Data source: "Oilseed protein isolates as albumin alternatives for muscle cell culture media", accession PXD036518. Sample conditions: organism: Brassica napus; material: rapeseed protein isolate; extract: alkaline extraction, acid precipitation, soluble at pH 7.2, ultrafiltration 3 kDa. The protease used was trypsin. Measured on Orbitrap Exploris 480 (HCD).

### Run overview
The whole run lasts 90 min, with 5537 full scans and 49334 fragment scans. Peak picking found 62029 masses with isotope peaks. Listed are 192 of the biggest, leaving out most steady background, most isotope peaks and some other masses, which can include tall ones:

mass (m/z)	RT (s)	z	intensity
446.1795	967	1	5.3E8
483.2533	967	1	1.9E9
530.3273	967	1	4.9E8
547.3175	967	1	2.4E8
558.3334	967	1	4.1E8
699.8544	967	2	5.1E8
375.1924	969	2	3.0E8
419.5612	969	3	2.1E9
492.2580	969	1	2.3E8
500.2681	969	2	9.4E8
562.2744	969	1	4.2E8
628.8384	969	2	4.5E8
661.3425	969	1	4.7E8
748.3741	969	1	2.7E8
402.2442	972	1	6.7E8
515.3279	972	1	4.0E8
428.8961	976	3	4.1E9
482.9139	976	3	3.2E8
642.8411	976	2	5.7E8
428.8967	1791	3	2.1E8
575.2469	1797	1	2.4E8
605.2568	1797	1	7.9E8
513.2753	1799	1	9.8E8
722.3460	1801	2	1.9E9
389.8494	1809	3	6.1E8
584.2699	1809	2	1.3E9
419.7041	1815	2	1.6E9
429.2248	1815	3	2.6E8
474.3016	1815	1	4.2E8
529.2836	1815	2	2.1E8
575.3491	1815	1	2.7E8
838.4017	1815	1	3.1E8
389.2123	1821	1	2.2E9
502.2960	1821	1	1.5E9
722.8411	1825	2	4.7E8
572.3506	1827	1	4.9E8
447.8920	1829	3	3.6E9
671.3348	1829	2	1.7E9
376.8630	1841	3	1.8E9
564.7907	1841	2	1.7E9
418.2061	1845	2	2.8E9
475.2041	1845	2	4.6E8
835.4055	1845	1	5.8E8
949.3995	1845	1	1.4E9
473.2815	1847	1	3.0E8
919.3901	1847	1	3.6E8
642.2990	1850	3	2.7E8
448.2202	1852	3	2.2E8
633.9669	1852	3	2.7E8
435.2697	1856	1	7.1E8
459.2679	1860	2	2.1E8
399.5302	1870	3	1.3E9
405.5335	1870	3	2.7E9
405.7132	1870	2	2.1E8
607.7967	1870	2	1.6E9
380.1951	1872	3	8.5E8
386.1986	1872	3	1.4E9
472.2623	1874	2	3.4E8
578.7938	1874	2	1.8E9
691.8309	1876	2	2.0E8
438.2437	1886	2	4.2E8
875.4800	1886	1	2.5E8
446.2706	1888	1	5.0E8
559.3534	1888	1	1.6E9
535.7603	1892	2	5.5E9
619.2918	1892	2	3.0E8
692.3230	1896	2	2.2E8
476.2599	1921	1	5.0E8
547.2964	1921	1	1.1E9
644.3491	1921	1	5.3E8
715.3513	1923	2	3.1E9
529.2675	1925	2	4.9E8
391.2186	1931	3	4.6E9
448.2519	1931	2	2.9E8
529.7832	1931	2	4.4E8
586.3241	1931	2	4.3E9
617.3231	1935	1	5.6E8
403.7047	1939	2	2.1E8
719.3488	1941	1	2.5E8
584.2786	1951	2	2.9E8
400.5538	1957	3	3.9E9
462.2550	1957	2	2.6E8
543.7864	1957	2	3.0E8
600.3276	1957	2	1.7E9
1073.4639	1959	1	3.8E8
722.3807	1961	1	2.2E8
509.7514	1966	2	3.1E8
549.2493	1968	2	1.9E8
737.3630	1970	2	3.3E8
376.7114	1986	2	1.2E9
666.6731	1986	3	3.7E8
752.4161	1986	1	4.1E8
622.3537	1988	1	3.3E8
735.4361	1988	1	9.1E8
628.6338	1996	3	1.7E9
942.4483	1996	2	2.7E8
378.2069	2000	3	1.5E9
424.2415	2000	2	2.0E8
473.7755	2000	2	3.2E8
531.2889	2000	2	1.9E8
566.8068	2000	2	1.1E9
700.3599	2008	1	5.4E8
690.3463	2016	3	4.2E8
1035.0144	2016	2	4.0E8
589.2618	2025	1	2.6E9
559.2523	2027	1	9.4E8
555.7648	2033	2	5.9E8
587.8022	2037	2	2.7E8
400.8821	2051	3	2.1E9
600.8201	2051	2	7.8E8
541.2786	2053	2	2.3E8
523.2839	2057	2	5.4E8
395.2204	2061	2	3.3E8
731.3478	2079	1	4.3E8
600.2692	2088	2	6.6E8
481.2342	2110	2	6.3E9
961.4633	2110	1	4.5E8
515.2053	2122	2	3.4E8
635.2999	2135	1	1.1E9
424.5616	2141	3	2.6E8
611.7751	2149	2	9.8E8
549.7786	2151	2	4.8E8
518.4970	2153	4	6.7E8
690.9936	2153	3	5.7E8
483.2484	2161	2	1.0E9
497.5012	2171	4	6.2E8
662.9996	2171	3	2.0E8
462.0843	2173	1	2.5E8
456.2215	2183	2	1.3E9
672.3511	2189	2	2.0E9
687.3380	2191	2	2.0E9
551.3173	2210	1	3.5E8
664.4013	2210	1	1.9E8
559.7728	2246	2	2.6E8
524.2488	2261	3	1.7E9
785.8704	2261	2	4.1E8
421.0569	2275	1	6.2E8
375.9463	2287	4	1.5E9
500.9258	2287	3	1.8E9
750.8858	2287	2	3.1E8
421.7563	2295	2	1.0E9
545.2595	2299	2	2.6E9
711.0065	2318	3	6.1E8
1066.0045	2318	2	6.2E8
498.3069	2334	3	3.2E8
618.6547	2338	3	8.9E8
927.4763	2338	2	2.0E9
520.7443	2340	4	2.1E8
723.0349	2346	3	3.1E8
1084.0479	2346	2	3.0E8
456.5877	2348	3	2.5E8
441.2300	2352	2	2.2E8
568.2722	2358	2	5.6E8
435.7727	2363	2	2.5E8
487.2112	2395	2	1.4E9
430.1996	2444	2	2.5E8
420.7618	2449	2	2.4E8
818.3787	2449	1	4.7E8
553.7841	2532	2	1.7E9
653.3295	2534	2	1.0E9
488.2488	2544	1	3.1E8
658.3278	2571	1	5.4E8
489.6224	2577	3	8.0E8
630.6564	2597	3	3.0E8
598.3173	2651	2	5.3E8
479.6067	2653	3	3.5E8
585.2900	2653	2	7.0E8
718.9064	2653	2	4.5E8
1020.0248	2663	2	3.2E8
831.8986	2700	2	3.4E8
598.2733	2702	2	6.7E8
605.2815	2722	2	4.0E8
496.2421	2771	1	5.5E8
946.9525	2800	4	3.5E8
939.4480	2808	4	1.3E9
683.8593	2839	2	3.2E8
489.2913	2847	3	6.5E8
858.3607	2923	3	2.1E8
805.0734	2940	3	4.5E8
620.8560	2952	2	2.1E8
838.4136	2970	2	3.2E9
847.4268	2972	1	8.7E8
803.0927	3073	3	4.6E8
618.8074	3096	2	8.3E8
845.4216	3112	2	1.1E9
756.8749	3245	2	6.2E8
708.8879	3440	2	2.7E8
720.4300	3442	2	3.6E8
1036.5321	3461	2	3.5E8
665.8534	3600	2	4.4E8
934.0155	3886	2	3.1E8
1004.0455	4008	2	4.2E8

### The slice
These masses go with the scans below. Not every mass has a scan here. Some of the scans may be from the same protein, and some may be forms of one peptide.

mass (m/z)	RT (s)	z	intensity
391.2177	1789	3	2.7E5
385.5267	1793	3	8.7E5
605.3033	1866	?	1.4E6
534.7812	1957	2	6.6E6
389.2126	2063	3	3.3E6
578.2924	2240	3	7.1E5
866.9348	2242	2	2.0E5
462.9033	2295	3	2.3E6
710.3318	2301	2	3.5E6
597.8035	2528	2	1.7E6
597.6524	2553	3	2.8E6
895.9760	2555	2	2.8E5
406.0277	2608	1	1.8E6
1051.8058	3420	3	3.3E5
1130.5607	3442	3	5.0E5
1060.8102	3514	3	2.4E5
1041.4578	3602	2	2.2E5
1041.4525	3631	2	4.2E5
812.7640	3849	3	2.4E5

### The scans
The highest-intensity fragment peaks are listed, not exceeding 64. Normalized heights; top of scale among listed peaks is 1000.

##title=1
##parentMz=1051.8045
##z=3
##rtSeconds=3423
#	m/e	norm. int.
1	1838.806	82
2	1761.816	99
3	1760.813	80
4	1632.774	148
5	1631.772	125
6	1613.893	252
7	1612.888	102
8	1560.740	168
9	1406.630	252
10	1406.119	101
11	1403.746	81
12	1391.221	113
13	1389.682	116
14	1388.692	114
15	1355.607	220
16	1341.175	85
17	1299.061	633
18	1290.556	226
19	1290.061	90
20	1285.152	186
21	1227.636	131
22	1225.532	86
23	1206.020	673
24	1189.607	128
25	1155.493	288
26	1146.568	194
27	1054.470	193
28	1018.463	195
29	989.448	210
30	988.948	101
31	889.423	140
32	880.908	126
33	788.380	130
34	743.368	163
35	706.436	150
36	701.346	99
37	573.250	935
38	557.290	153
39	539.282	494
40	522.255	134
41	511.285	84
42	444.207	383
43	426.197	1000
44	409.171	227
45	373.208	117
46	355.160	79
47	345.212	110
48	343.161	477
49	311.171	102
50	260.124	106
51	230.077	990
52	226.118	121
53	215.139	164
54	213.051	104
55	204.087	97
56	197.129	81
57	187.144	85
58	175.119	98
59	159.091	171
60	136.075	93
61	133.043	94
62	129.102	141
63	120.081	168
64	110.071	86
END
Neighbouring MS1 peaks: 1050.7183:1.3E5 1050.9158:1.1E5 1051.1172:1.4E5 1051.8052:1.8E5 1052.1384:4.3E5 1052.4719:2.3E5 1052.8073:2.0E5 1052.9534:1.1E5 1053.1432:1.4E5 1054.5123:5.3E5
Labelled peaks:
m/z 573.250: y6
m/z 701.346: y7 +K
m/z 788.380: y8 +S
m/z 889.423: y9 +T
m/z 1018.463: y10 +E
m/z 1146.568: y11 +K
m/z 1388.692: y13 +EI
m/z 1560.740: y15 +GD
m/z 1631.772: y16 +A
m/z 1760.813: y17 +E
m/z 880.908: y17 2+
m/z 988.948: y19 2+ +TD
m/z 1054.470: y20 2+ +M
m/z 1155.493: y22 2+ +SD
m/z 1206.020: y23 2+ +T
m/z 1299.061: y24 2+ +W
m/z 1355.607: y25 2+ +L
m/z 1406.119: y26 2+ +T
m/z 230.077: b2 +DN
m/z 343.161: b3 +L
m/z 444.207: b4 +T
m/z 557.290: b5 +L
m/z 743.368: b6 +W
m/z 1290.061: y24-H2O 2+
m/z 1290.556: y24-NH3 2+
m/z 213.051: b2-NH3
m/z 426.197: b4-H2O
m/z 539.282: b5-H2O
m/z 187.144: int(LT-CO)
m/z 197.129: int(LT-H2O)
m/z 215.139: int(LT)
m/z 355.160: int(PEGA)
m/z 159.091: imm W
m/z 989.448: y19 2+ 13C
m/z 1406.630: y26 2+ 13C
m/z 1632.774: y16 13C
m/z 1761.816: y17 13C
Peptide: DNLTLWTSDMTDEAGDEIKETSKPEGAAE, probability 0.99
Source protein: a variant or close relative of 14-3-3 domain-containing protein (HID58_061546, A0ABQ7ZYW7)

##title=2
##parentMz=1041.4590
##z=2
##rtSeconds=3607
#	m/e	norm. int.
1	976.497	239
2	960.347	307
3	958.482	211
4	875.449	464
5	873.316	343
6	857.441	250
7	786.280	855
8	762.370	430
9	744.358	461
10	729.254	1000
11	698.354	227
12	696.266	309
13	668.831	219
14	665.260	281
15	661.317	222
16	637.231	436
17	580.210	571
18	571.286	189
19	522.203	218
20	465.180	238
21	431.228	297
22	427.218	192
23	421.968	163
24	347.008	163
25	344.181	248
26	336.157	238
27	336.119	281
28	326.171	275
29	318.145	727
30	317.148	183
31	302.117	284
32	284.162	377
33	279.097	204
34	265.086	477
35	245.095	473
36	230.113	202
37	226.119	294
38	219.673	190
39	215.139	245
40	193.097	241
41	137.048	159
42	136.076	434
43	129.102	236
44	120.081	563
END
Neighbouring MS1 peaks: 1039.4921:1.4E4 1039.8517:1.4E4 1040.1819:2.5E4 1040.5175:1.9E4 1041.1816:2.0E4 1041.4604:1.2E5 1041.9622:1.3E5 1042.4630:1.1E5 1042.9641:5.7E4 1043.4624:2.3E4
Labelled peaks: none made
Peptide: unknown

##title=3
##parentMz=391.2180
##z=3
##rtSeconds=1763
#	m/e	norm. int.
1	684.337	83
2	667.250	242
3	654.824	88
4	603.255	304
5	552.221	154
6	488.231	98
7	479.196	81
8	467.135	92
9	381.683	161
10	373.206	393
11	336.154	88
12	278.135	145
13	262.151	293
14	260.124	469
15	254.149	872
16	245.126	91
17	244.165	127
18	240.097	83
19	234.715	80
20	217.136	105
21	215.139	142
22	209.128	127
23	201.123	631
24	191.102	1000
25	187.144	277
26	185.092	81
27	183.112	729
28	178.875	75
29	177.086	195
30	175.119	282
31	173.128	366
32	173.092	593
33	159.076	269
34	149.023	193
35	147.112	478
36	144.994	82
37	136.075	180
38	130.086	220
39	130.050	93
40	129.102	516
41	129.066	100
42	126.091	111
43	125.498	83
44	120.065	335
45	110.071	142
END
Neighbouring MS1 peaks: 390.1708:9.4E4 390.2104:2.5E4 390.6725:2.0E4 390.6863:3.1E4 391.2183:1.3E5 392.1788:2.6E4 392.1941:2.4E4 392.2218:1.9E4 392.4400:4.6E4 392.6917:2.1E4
Labelled peaks: none made
Peptide: no reliable match

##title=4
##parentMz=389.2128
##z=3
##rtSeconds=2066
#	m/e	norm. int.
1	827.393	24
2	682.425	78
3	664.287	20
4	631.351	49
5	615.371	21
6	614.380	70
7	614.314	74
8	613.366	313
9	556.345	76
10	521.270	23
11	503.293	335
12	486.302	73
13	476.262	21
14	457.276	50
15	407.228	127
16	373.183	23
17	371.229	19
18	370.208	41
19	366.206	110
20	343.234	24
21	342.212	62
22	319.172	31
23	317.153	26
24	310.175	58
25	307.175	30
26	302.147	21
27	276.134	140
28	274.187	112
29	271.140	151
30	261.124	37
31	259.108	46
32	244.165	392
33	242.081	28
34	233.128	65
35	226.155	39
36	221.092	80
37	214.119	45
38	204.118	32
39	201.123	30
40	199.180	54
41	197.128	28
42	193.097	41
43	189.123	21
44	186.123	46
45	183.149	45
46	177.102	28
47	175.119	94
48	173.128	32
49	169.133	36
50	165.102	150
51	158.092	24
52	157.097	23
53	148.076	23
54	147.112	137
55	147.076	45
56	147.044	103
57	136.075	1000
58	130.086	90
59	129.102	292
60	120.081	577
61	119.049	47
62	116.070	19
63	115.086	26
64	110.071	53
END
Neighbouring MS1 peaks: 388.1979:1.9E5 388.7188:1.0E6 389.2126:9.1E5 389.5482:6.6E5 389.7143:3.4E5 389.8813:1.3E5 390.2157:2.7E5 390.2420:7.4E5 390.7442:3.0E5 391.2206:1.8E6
Labelled peaks:
m/z 147.112: y1 +K
m/z 310.175: y2 +Y
m/z 407.228: y3 +P
m/z 204.118: y3 2+
m/z 521.270: y4 +N
m/z 457.276: b4
m/z 129.102: y1-H2O
m/z 130.086: y1-NH3
m/z 147.076: y2-NH3 2+
m/z 136.075: imm Y
Peptide: EKAKSTNPYK, probability 0.65 or KM[Oxidation]PRYMVPK, probability 0.05 or something unlisted, probability 0.30
Source protein: Uncharacterized protein (GLYMA_03G252400, A0A0R0KZL8, Glycine max), if the peptide is right

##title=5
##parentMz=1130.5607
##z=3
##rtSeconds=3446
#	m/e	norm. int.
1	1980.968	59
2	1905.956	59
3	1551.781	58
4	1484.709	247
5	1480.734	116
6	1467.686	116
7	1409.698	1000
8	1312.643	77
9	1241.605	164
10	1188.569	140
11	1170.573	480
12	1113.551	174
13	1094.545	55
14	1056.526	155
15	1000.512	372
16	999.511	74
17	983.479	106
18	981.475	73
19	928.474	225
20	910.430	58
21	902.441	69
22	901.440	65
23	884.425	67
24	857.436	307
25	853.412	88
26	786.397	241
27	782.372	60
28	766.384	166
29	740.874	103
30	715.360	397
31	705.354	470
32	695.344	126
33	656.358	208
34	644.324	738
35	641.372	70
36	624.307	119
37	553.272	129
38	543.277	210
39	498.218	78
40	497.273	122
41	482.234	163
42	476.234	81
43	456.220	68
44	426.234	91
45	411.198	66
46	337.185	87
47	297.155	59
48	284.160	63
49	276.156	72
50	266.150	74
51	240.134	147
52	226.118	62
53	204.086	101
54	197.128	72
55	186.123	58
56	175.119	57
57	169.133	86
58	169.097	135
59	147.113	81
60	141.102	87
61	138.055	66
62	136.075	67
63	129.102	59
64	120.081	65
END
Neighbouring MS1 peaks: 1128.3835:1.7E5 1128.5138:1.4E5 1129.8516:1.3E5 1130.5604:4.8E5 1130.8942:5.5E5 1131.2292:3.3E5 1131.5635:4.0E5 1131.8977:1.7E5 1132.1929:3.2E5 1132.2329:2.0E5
Labelled peaks:
m/z 147.113: y1 +K
m/z 276.156: y2 +E
m/z 476.234: y4 +AE
m/z 644.324: y6 +PA
m/z 715.360: y7 +A
m/z 786.397: y8 +A
m/z 857.436: y9 +A
m/z 928.474: y10 +A
m/z 999.511: y11 +A
m/z 1056.526: y12 +G
m/z 1113.551: y13 +G
m/z 1170.573: y14 +G
m/z 1241.605: y15 +A
m/z 1312.643: y16 +A
m/z 1409.698: y17 +P
m/z 705.354: y17 2+
m/z 1480.734: y18 +A
m/z 740.874: y18 2+
m/z 1551.781: y19 +A
m/z 1905.956: y23
m/z 543.277: b5
m/z 656.358: b6 +I
m/z 901.440: b8 +MN
m/z 1000.512: b9 +V
m/z 1484.709: b17
m/z 1980.968: b23
m/z 129.102: y1-H2O
m/z 456.220: y10-NH3 2+
m/z 1094.545: y28-NH3 2+
m/z 297.155: b3-H2O
m/z 884.425: b8-NH3
m/z 983.479: b9-NH3
m/z 1467.686: b17-NH3
m/z 186.123: a2
m/z 141.102: int(AP-CO)
m/z 169.097: int(AP)
m/z 169.133: int(PV-CO)
m/z 197.128: int(PV)
m/z 226.118: int(GAP)
m/z 240.134: int(AAP)
m/z 266.150: int(PVS-H2O)
m/z 284.160: int(PVS)
m/z 411.198: int(PAAGGG)
m/z 426.234: int(PVSAA)
m/z 497.273: int(PVSAAA)
m/z 498.218: int(PAAEE)
m/z 902.441: b8 13C
Peptide: NVTDLIMNVGAGGGGGAPVSAAAPAAGGGAAAAAPAAEEK, probability 0.99
Source protein: 60S acidic ribosomal protein P1 (HID58_037223, A0ABQ8BKN7)

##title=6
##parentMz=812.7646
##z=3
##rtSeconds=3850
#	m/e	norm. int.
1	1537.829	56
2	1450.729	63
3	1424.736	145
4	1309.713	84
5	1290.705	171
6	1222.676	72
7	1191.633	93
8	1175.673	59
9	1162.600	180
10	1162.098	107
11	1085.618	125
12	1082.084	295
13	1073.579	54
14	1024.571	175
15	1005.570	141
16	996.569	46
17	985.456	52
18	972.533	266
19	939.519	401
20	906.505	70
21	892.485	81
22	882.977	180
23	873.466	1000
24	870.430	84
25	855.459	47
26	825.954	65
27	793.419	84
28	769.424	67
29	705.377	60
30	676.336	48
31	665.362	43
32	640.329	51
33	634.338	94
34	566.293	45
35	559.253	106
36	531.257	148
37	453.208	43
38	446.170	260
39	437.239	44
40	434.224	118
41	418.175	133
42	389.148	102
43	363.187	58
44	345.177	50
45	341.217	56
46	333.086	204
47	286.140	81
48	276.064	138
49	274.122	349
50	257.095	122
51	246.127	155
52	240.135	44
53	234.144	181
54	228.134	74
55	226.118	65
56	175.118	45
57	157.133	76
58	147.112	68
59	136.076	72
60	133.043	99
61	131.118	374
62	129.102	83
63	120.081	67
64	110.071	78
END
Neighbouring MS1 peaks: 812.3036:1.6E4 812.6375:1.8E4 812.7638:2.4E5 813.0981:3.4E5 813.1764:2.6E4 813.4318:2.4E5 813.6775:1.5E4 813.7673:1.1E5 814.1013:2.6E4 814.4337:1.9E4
Labelled peaks:
m/z 147.112: y1 +K
m/z 234.144: y2 +S
m/z 363.187: y3 +E
m/z 434.224: y4 +A
m/z 634.338: y6 +SL
m/z 705.377: y7 +A
m/z 873.466: y9 +PA
m/z 437.239: y9 2+
m/z 972.533: y10 +V
m/z 1085.618: y11 +L
m/z 1222.676: y12 +H
m/z 1309.713: y13 +S
m/z 1424.736: y14 +D
m/z 1537.829: y15 +L
m/z 825.954: y16 2+ +L
m/z 882.977: y17 2+ +N
m/z 939.519: y18 2+ +L
m/z 1024.571: y20 2+ +GI
m/z 1082.084: y21 2+ +D
m/z 1162.098: y22 2+ +C[Carbamidomethyl]
m/z 274.122: b2 +IC[Carbamidomethyl]
m/z 389.148: b3 +D
m/z 446.170: b4 +G
m/z 559.253: b5 +I
m/z 676.336: b12 2+
m/z 129.102: y1-H2O
m/z 345.177: y3-H2O
m/z 855.459: y9-H2O
m/z 1073.579: y21-NH3 2+
m/z 246.127: a2
m/z 418.175: a4
m/z 531.257: a5
m/z 228.134: int(LN)
m/z 240.135: int(PAA)
m/z 276.064: int(C[Carbamidomethyl]D)
m/z 286.140: int(DGI)
m/z 333.086: int(C[Carbamidomethyl]DG)
m/z 341.217: int(ILN)
m/z 453.208: int(LDSH)
m/z 110.071: imm H
m/z 133.043: imm C(cam)
m/z 1162.600: y22 2+ 13C
Peptide: IC[Carbamidomethyl]DGILNLLDSHLVPAASLAESK, probability 0.99
Source protein: a variant or close relative of 14-3-3 domain-containing protein (HID58_061546, A0ABQ7ZYW7)

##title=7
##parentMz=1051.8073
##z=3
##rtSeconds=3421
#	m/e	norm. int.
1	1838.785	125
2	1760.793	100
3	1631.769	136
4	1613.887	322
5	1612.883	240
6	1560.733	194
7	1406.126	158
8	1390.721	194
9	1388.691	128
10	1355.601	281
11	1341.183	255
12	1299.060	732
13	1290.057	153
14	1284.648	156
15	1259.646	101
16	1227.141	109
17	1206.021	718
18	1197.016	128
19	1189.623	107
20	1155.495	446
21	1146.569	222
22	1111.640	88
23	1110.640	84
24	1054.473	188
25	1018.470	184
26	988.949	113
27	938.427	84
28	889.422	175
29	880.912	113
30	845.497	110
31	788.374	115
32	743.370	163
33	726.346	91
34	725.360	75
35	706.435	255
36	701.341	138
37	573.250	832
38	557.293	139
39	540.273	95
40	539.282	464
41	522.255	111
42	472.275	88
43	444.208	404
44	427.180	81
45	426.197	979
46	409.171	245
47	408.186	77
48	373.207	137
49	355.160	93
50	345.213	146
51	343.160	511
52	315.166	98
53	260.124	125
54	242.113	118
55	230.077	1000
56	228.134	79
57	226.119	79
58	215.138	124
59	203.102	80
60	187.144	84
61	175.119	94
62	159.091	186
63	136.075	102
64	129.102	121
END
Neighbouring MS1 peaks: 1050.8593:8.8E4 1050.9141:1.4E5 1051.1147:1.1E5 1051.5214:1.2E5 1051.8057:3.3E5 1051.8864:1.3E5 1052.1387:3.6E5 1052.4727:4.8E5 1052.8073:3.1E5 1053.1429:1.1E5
The same precursor as scan 1 and at about the same time. Recurring here: that scan's y17 2+, y19 2+, y20 2+, y22 2+, y23 2+, y24 2+, y25 2+ and y26 2+.
Labelled peaks:
m/z 573.250: y6
m/z 701.341: y7 +K
m/z 788.374: y8 +S
m/z 889.422: y9 +T
m/z 1018.470: y10 +E
m/z 1146.569: y11 +K
m/z 1259.646: y12 +I
m/z 1388.691: y13 +E
m/z 1560.733: y15 +GD
m/z 1631.769: y16 +A
m/z 880.912: y17 2+ +E
m/z 938.427: y18 2+ +D
m/z 988.949: y19 2+ +T
m/z 1054.473: y20 2+ +M
m/z 1155.495: y22 2+ +SD
m/z 1206.021: y23 2+ +T
m/z 1299.060: y24 2+ +W
m/z 1355.601: y25 2+ +L
m/z 1406.126: y26 2+ +T
m/z 230.077: b2 +DN
m/z 343.160: b3 +L
m/z 444.208: b4 +T
m/z 557.293: b5 +L
m/z 743.370: b6 +W
m/z 1197.016: y23-H2O 2+
m/z 1290.057: y24-H2O 2+
m/z 426.197: b4-H2O
m/z 427.180: b4-NH3
m/z 539.282: b5-H2O
m/z 725.360: b6-H2O
m/z 726.346: b6-NH3
m/z 315.166: a3
m/z 187.144: int(LT-CO)
m/z 215.138: int(LT)
m/z 228.134: int(NL)
m/z 355.160: int(PEGA)
m/z 472.275: int(IKET)
m/z 159.091: imm W
Peptide: DNLTLWTSDMTDEAGDEIKETSKPEGAAE, probability 0.99
Source protein: a variant or close relative of 14-3-3 domain-containing protein (HID58_061546, A0ABQ7ZYW7)

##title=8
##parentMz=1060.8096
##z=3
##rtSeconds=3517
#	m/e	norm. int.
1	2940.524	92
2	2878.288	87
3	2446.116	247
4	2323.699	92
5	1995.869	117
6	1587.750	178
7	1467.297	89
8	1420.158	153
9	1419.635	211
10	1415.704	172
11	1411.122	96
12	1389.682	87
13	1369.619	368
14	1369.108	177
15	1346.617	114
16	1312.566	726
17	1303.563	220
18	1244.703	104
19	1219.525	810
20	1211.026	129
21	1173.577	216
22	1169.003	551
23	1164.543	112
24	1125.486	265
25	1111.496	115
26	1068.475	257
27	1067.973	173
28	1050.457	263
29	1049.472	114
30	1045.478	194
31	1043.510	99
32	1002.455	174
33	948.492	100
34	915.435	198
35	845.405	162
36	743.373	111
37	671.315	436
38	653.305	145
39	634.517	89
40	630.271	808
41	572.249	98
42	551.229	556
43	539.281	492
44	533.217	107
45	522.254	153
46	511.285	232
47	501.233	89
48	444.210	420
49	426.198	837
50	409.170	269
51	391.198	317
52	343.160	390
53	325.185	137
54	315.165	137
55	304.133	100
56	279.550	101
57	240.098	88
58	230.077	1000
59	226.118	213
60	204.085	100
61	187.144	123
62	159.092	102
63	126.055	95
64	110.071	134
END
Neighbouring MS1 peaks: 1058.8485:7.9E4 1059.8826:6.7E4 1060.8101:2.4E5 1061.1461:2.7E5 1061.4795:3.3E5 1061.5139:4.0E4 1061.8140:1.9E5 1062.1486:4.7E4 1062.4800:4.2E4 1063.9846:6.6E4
Labelled peaks:
m/z 533.217: y6
m/z 630.271: y7 +P
m/z 845.405: y9 +SK
m/z 1045.478: y11 +EA
m/z 1173.577: y12 +K
m/z 1415.704: y14 +EI
m/z 1587.750: y16 +GD
m/z 1002.455: y20 2+
m/z 1067.973: y21 2+ +M
m/z 1125.486: y22 2+ +D
m/z 1169.003: y23 2+ +S
m/z 1219.525: y24 2+ +T
m/z 1312.566: y25 2+ +W
m/z 1369.108: y26 2+ +L
m/z 1419.635: y27 2+ +T
m/z 230.077: b2 +DN
m/z 343.160: b3 +L
m/z 444.210: b4 +T
m/z 743.373: b6 +LW
m/z 1068.475: b19 2+
m/z 1211.026: y24-NH3 2+
m/z 1303.563: y25-H2O 2+
m/z 1411.122: y27-NH3 2+
m/z 426.198: b4-H2O
m/z 539.281: b5-H2O
m/z 315.165: a3
m/z 159.092: imm W
m/z 1369.619: y26 2+ 13C
Peptide: DNLTLWTSDMTDEAGDEIKEASKPEGGAAE, probability 0.99
Source protein: 14-3-3 domain-containing protein (HID58_061546, A0ABQ7ZYW7)

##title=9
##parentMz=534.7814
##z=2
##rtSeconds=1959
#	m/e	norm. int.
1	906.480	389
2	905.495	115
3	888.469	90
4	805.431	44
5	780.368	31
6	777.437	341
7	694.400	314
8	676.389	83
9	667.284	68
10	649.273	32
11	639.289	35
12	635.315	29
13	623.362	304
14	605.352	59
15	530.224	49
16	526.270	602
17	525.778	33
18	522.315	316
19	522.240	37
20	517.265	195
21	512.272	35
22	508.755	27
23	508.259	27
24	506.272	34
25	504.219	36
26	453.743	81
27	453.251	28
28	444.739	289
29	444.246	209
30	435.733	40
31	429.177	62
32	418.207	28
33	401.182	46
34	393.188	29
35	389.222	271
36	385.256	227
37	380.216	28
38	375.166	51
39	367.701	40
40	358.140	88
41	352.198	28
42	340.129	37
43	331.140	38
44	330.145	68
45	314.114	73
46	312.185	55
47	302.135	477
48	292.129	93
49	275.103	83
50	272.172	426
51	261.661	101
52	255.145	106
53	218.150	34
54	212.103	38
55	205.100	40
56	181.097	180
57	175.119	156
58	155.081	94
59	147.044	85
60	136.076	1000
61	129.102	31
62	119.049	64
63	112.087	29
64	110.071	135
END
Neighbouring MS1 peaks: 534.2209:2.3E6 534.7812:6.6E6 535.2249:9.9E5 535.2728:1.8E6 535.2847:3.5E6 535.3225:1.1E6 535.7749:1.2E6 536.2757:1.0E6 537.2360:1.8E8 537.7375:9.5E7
Labelled peaks: none made
Peptide: no reliable match

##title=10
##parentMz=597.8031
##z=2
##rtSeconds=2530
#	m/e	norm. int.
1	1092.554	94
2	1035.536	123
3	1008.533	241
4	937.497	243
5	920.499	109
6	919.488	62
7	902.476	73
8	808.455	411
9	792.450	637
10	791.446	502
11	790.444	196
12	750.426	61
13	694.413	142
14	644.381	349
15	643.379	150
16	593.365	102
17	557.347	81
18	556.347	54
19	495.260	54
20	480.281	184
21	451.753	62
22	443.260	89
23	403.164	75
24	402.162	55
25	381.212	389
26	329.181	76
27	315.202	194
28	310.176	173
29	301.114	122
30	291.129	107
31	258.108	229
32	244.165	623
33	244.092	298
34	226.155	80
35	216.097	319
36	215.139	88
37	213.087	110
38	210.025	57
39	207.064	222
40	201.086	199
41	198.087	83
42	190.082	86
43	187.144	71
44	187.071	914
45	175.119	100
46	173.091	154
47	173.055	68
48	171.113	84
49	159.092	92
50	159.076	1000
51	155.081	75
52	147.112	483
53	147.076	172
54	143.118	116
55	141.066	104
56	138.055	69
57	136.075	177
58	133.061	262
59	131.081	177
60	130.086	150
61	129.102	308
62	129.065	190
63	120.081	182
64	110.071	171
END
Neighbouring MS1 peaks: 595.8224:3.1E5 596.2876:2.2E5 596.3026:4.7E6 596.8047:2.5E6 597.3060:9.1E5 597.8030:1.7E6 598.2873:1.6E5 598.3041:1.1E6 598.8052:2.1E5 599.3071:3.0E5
Labelled peaks:
m/z 147.112: y1 +K
m/z 310.176: y2 +Y
m/z 381.212: y3 +A
m/z 480.281: y4 +V
m/z 593.365: y5 +L
m/z 694.413: y6 +T
m/z 808.455: y7 +N
m/z 937.497: y8 +E
m/z 1008.533: y9 +A
m/z 187.071: b2 +DA
m/z 258.108: b3 +A
m/z 129.102: y1-H2O
m/z 130.086: y1-NH3
m/z 790.444: y7-H2O
m/z 919.488: y8-H2O
m/z 159.076: a2
m/z 143.118: int(VA-CO)
m/z 171.113: int(VA)
m/z 173.091: int(AE-CO)
m/z 187.144: int(TL-CO)
m/z 198.087: int(NT-H2O)
m/z 201.086: int(AE)
m/z 215.139: int(TL)
m/z 216.097: int(NT)
m/z 244.092: int(EN)
m/z 329.181: int(NTL)
m/z 136.075: imm Y
Peptide: DAAENTLVAYK, probability 0.99
Source protein: a variant or close relative of 14-3-3 domain-containing protein (HID58_061546, A0ABQ7ZYW7)

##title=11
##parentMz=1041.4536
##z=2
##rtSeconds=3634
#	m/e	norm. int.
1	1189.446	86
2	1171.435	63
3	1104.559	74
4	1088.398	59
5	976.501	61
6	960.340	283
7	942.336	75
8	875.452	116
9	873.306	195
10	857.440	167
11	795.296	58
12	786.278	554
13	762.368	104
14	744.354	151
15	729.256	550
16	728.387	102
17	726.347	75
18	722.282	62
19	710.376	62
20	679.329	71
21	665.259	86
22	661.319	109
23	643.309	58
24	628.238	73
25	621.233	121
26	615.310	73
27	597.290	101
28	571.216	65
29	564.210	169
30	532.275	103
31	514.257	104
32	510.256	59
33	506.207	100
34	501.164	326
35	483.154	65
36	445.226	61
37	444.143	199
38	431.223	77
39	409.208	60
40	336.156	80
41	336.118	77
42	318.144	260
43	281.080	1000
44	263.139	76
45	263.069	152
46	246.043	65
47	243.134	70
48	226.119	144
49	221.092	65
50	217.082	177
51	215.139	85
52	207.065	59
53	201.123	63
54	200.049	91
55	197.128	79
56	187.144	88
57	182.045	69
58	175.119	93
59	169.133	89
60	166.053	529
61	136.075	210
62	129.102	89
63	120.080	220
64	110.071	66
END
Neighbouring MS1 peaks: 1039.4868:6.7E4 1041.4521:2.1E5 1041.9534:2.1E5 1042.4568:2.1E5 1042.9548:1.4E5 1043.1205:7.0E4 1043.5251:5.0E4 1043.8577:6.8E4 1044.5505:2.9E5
Labelled peaks: none made
Peptide: unassigned

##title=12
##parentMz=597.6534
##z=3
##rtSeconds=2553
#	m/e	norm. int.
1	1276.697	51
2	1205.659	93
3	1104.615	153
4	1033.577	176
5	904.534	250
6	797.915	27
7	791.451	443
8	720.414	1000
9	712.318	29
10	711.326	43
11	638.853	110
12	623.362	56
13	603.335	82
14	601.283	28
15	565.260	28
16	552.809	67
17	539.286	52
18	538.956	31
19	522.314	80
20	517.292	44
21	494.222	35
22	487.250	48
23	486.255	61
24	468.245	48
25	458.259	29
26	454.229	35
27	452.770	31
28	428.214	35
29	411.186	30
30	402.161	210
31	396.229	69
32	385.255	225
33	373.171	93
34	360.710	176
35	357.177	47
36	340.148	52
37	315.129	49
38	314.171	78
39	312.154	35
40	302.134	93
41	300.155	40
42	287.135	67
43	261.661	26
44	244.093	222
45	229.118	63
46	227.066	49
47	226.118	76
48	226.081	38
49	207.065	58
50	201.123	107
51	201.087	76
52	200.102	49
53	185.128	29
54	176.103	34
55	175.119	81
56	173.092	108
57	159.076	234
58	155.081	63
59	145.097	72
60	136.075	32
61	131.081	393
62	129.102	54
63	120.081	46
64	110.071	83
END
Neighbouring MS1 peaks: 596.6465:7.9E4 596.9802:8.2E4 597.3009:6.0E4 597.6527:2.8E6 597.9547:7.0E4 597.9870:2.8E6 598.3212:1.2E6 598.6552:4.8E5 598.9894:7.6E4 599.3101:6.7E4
Labelled peaks:
m/z 175.119: y1 +R
m/z 385.255: y3 +PI
m/z 522.314: y4 +H
m/z 261.661: y4 2+
m/z 623.362: y5 +T
m/z 720.414: y6 +P
m/z 360.710: y6 2+
m/z 791.451: y7 +A
m/z 396.229: y7 2+
m/z 904.534: y8 +L
m/z 452.770: y8 2+
m/z 1033.577: y9 +E
m/z 517.292: y9 2+
m/z 1104.615: y10 +A
m/z 552.809: y10 2+
m/z 1205.659: y11 +T
m/z 603.335: y11 2+
m/z 1276.697: y12 +A
m/z 638.853: y12 2+
m/z 159.076: b2 +SA
m/z 287.135: b3 +Q
m/z 402.161: b4 +D
m/z 131.081: a2
m/z 145.097: int(AT-CO)
m/z 155.081: int(AT-H2O)
m/z 173.092: int(AT)
m/z 185.128: int(IA)
m/z 200.102: int(AQ)
m/z 201.087: int(AE)
m/z 201.123: int(DI-CO)
m/z 229.118: int(DI)
m/z 244.093: int(QD)
m/z 300.155: int(DIA)
m/z 302.134: int(TAE)
m/z 314.171: int(AEL)
m/z 315.129: int(AQD)
m/z 357.177: int(QDI)
m/z 373.171: int(ATAE)
m/z 428.214: int(AQDI)
m/z 110.071: imm H
Peptide: SAQDIATAELAPTHPIR, probability 0.99
Source protein: 14-3-3 domain-containing protein (HID58_061546, A0ABQ7ZYW7)

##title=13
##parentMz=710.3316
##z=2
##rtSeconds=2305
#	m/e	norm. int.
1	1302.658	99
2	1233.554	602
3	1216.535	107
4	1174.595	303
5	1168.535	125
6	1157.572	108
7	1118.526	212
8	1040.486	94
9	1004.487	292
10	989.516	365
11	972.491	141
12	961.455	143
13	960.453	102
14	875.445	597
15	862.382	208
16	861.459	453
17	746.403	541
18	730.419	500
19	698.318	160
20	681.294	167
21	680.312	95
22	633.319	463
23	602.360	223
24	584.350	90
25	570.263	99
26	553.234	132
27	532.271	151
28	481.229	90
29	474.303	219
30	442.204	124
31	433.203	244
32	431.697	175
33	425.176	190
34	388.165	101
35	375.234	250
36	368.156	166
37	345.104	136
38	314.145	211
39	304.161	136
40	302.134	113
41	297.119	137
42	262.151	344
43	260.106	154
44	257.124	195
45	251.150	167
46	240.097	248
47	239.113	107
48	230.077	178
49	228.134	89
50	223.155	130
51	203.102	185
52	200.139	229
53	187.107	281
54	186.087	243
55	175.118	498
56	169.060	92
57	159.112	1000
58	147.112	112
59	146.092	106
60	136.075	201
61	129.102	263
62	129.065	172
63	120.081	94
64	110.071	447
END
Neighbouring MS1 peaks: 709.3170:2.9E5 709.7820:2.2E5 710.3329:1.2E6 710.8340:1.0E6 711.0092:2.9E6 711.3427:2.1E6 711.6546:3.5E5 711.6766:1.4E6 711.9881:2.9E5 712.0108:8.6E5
Labelled peaks:
m/z 175.118: y1 +R
m/z 304.161: y2 +E
m/z 433.203: y3 +E
m/z 532.271: y4 +V
m/z 633.319: y5 +T
m/z 746.403: y6 +L
m/z 875.445: y7 +E
m/z 1004.487: y8 +E
m/z 1118.526: y9 +N
m/z 1233.554: y10 +D
m/z 187.107: b2 +SV
m/z 302.134: b3 +D
m/z 1216.535: y10-NH3
m/z 159.112: a2
Peptide: SVDNEELTVEER, probability 0.99
Source protein: a variant or close relative of 14-3-3 domain-containing protein (HID58_061546, A0ABQ7ZYW7)
Likely interfering peptide: QQQGQQMQGQQMQQVISR, 3+, precursor 711.01. Ions: b2 257.124, y2 262.151, y3 375.234, b4 442.204, y4 474.303, b5 570.263, y5 602.360, b6 698.318, y6 730.419, y7 861.459, y8 989.516, y10 1174.595, y11 1302.658

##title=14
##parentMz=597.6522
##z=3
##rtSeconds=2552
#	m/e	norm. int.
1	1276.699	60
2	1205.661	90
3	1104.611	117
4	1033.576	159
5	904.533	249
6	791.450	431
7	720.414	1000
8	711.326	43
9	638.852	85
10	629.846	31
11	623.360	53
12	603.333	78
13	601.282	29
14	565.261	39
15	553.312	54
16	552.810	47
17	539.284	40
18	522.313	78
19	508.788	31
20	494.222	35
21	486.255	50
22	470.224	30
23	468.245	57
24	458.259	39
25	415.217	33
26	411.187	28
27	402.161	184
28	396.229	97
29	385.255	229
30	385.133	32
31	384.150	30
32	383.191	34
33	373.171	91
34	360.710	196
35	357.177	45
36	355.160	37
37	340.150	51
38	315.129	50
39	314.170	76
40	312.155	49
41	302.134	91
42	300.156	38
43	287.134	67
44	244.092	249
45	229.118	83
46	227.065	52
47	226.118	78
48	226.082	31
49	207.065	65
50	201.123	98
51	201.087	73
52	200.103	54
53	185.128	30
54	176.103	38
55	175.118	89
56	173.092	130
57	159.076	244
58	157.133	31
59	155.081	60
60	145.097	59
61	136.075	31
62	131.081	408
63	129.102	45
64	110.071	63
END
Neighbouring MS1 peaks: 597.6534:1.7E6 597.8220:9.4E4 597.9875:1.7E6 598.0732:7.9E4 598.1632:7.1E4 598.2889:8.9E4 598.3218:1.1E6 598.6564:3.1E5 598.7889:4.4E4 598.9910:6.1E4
The same precursor as scan 12 and at about the same time. The peaks in common include scan 12's y8, y9, y10, y10 2+, y11, y11 2+, y12 and y12 2+.
Labelled peaks:
m/z 175.118: y1 +R
m/z 385.255: y3 +PI
m/z 522.313: y4 +H
m/z 623.360: y5 +T
m/z 720.414: y6 +P
m/z 360.710: y6 2+
m/z 791.450: y7 +A
m/z 396.229: y7 2+
m/z 904.533: y8 +L
m/z 1033.576: y9 +E
m/z 1104.611: y10 +A
m/z 552.810: y10 2+
m/z 1205.661: y11 +T
m/z 603.333: y11 2+
m/z 1276.699: y12 +A
m/z 638.852: y12 2+
m/z 159.076: b2 +SA
m/z 287.134: b3 +Q
m/z 402.161: b4 +D
m/z 629.846: y12-H2O 2+
m/z 384.150: b4-H2O
m/z 385.133: b4-NH3
m/z 131.081: a2
m/z 145.097: int(AT-CO)
m/z 155.081: int(AT-H2O)
m/z 157.133: int(IA-CO)
m/z 173.092: int(AT)
m/z 185.128: int(IA)
m/z 200.103: int(AQ)
m/z 201.087: int(AE)
m/z 201.123: int(DI-CO)
m/z 229.118: int(DI)
m/z 244.092: int(QD)
m/z 300.156: int(DIA)
m/z 302.134: int(TAE)
m/z 314.170: int(AEL)
m/z 315.129: int(AQD)
m/z 357.177: int(QDI)
m/z 373.171: int(ATAE)
m/z 415.217: int(TAEL)
m/z 110.071: imm H
m/z 553.312: y10 2+ 13C
Peptide: SAQDIATAELAPTHPIR, probability 0.99
Source protein: 14-3-3 domain-containing protein (HID58_061546, A0ABQ7ZYW7)

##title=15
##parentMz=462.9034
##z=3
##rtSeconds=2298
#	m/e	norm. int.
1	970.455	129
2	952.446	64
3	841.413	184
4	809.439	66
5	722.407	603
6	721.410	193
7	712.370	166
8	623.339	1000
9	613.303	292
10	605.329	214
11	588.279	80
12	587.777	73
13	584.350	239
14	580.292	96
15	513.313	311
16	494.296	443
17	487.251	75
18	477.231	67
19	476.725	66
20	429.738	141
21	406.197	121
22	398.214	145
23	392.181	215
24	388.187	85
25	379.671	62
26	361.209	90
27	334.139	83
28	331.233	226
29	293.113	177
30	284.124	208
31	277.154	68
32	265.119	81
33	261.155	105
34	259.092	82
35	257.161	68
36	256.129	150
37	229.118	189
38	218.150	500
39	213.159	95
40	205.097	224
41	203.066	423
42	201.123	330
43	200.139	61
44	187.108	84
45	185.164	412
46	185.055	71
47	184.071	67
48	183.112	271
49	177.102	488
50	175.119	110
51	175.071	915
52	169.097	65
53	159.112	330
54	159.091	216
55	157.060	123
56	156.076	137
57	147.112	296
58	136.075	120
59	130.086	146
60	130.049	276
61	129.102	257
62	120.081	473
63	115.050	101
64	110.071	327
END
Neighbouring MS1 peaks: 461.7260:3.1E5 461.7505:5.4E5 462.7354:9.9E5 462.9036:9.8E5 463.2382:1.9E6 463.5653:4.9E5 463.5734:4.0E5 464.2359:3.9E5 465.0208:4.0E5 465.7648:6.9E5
Labelled peaks:
m/z 147.112: y1 +K
m/z 261.155: y2 +N
m/z 398.214: y3 +H
m/z 613.303: y5 +SQ
m/z 712.370: y6 +V
m/z 841.413: y7 +E
m/z 970.455: y8 +E
m/z 587.777: y10 2+ +GF
m/z 213.159: b2 +VL
m/z 129.102: y1-H2O
m/z 130.086: y1-NH3
m/z 952.446: y8-H2O
m/z 476.725: y8-H2O 2+
m/z 185.164: a2
m/z 334.139: int(GFE)
m/z 110.071: imm H
m/z 120.081: imm F
m/z 477.231: y8-H2O 2+ 13C
m/z 588.279: y10 2+ 13C
Peptide: VLGFEEVSQHNK, probability 0.99
Source protein: Cytochrome b5 heme-binding domain-containing protein (HID58_087622, A0ABQ7XWC2)

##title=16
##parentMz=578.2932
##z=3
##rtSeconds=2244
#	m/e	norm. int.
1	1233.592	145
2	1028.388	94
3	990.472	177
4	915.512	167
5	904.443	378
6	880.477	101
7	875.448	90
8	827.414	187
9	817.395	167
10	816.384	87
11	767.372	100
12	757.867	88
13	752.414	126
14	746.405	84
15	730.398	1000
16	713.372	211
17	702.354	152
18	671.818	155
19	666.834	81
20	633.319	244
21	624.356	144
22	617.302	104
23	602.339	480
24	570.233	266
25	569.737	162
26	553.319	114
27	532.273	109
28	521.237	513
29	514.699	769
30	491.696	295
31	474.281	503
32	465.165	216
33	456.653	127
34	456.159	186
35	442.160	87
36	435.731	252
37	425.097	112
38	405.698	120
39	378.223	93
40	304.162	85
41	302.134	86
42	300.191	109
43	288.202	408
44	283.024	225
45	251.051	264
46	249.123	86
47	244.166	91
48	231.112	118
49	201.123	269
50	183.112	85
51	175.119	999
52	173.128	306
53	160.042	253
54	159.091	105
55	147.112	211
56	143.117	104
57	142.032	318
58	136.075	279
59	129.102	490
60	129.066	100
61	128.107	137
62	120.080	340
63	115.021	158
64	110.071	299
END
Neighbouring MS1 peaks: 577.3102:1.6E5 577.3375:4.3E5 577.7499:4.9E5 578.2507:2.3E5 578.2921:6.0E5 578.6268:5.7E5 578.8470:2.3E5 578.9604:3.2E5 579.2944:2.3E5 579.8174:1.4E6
Labelled peaks:
m/z 175.119: y1 +R
m/z 304.162: y2 +E
m/z 532.273: y4 +VE
m/z 633.319: y5 +T
m/z 746.405: y6 +L
m/z 875.448: y7 +E
m/z 990.472: y8 +D
m/z 1233.592: y10 +DK
m/z 617.302: y10 2+
m/z 666.834: y11 2+ +V
m/z 702.354: y12 2+ +A
m/z 817.395: y14 2+ +TE
m/z 201.123: b2 +VT
m/z 757.867: y13-H2O 2+
m/z 183.112: b2-H2O
m/z 173.128: a2
m/z 302.134: int(TEA)
Peptide: VTEAVDKDELTVEER, probability 0.99
Source protein: a variant or close relative of 14-3-3 domain-containing protein (HID58_061546, A0ABQ7ZYW7)

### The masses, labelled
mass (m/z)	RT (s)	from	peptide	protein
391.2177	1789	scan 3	unlabelled	-
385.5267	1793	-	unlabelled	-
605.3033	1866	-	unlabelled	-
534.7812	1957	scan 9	unlabelled	-
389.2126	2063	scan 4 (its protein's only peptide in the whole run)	EKAKSTNPYK (uncertain)	Uncharacterized protein (A0A0R0KZL8), if the peptide is right (rests on one peptide)
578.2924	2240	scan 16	VTEAVDKDELTVEER	a variant or close relative of 14-3-3 domain-containing protein (A0ABQ7ZYW7)
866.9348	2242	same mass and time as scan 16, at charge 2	VTEAVDKDELTVEER	a variant or close relative of 14-3-3 domain-containing protein (A0ABQ7ZYW7)
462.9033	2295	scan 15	VLGFEEVSQHNK	Cytochrome b5 heme-binding domain-containing protein (A0ABQ7XWC2)
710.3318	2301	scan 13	SVDNEELTVEER	a variant or close relative of 14-3-3 domain-containing protein (A0ABQ7ZYW7)
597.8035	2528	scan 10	DAAENTLVAYK	a variant or close relative of 14-3-3 domain-containing protein (A0ABQ7ZYW7)
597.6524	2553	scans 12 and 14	SAQDIATAELAPTHPIR	14-3-3 domain-containing protein (A0ABQ7ZYW7)
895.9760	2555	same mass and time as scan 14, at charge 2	SAQDIATAELAPTHPIR	14-3-3 domain-containing protein (A0ABQ7ZYW7)
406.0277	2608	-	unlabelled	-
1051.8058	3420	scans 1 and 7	DNLTLWTSDMTDEAGDEIKETSKPEGAAE	a variant or close relative of 14-3-3 domain-containing protein (A0ABQ7ZYW7)
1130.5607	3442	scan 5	NVTDLIMNVGAGGGGGAPVSAAAPAAGGGAAAAAPAAEEK	60S acidic ribosomal protein P1 (A0ABQ8BKN7)
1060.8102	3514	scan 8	DNLTLWTSDMTDEAGDEIKEASKPEGGAAE	14-3-3 domain-containing protein (A0ABQ7ZYW7)
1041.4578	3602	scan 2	unlabelled	-
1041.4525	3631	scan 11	unlabelled	-
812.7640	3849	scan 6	IC[Carbamidomethyl]DGILNLLDSHLVPAASLAESK	a variant or close relative of 14-3-3 domain-containing protein (A0ABQ7ZYW7)

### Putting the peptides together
- Scans 1, 6, 7, 8, 10, 12, 13, 14 and 16: 7 peptides of 14-3-3 domain-containing protein (HID58_061546, A0ABQ7ZYW7) or of its close relatives.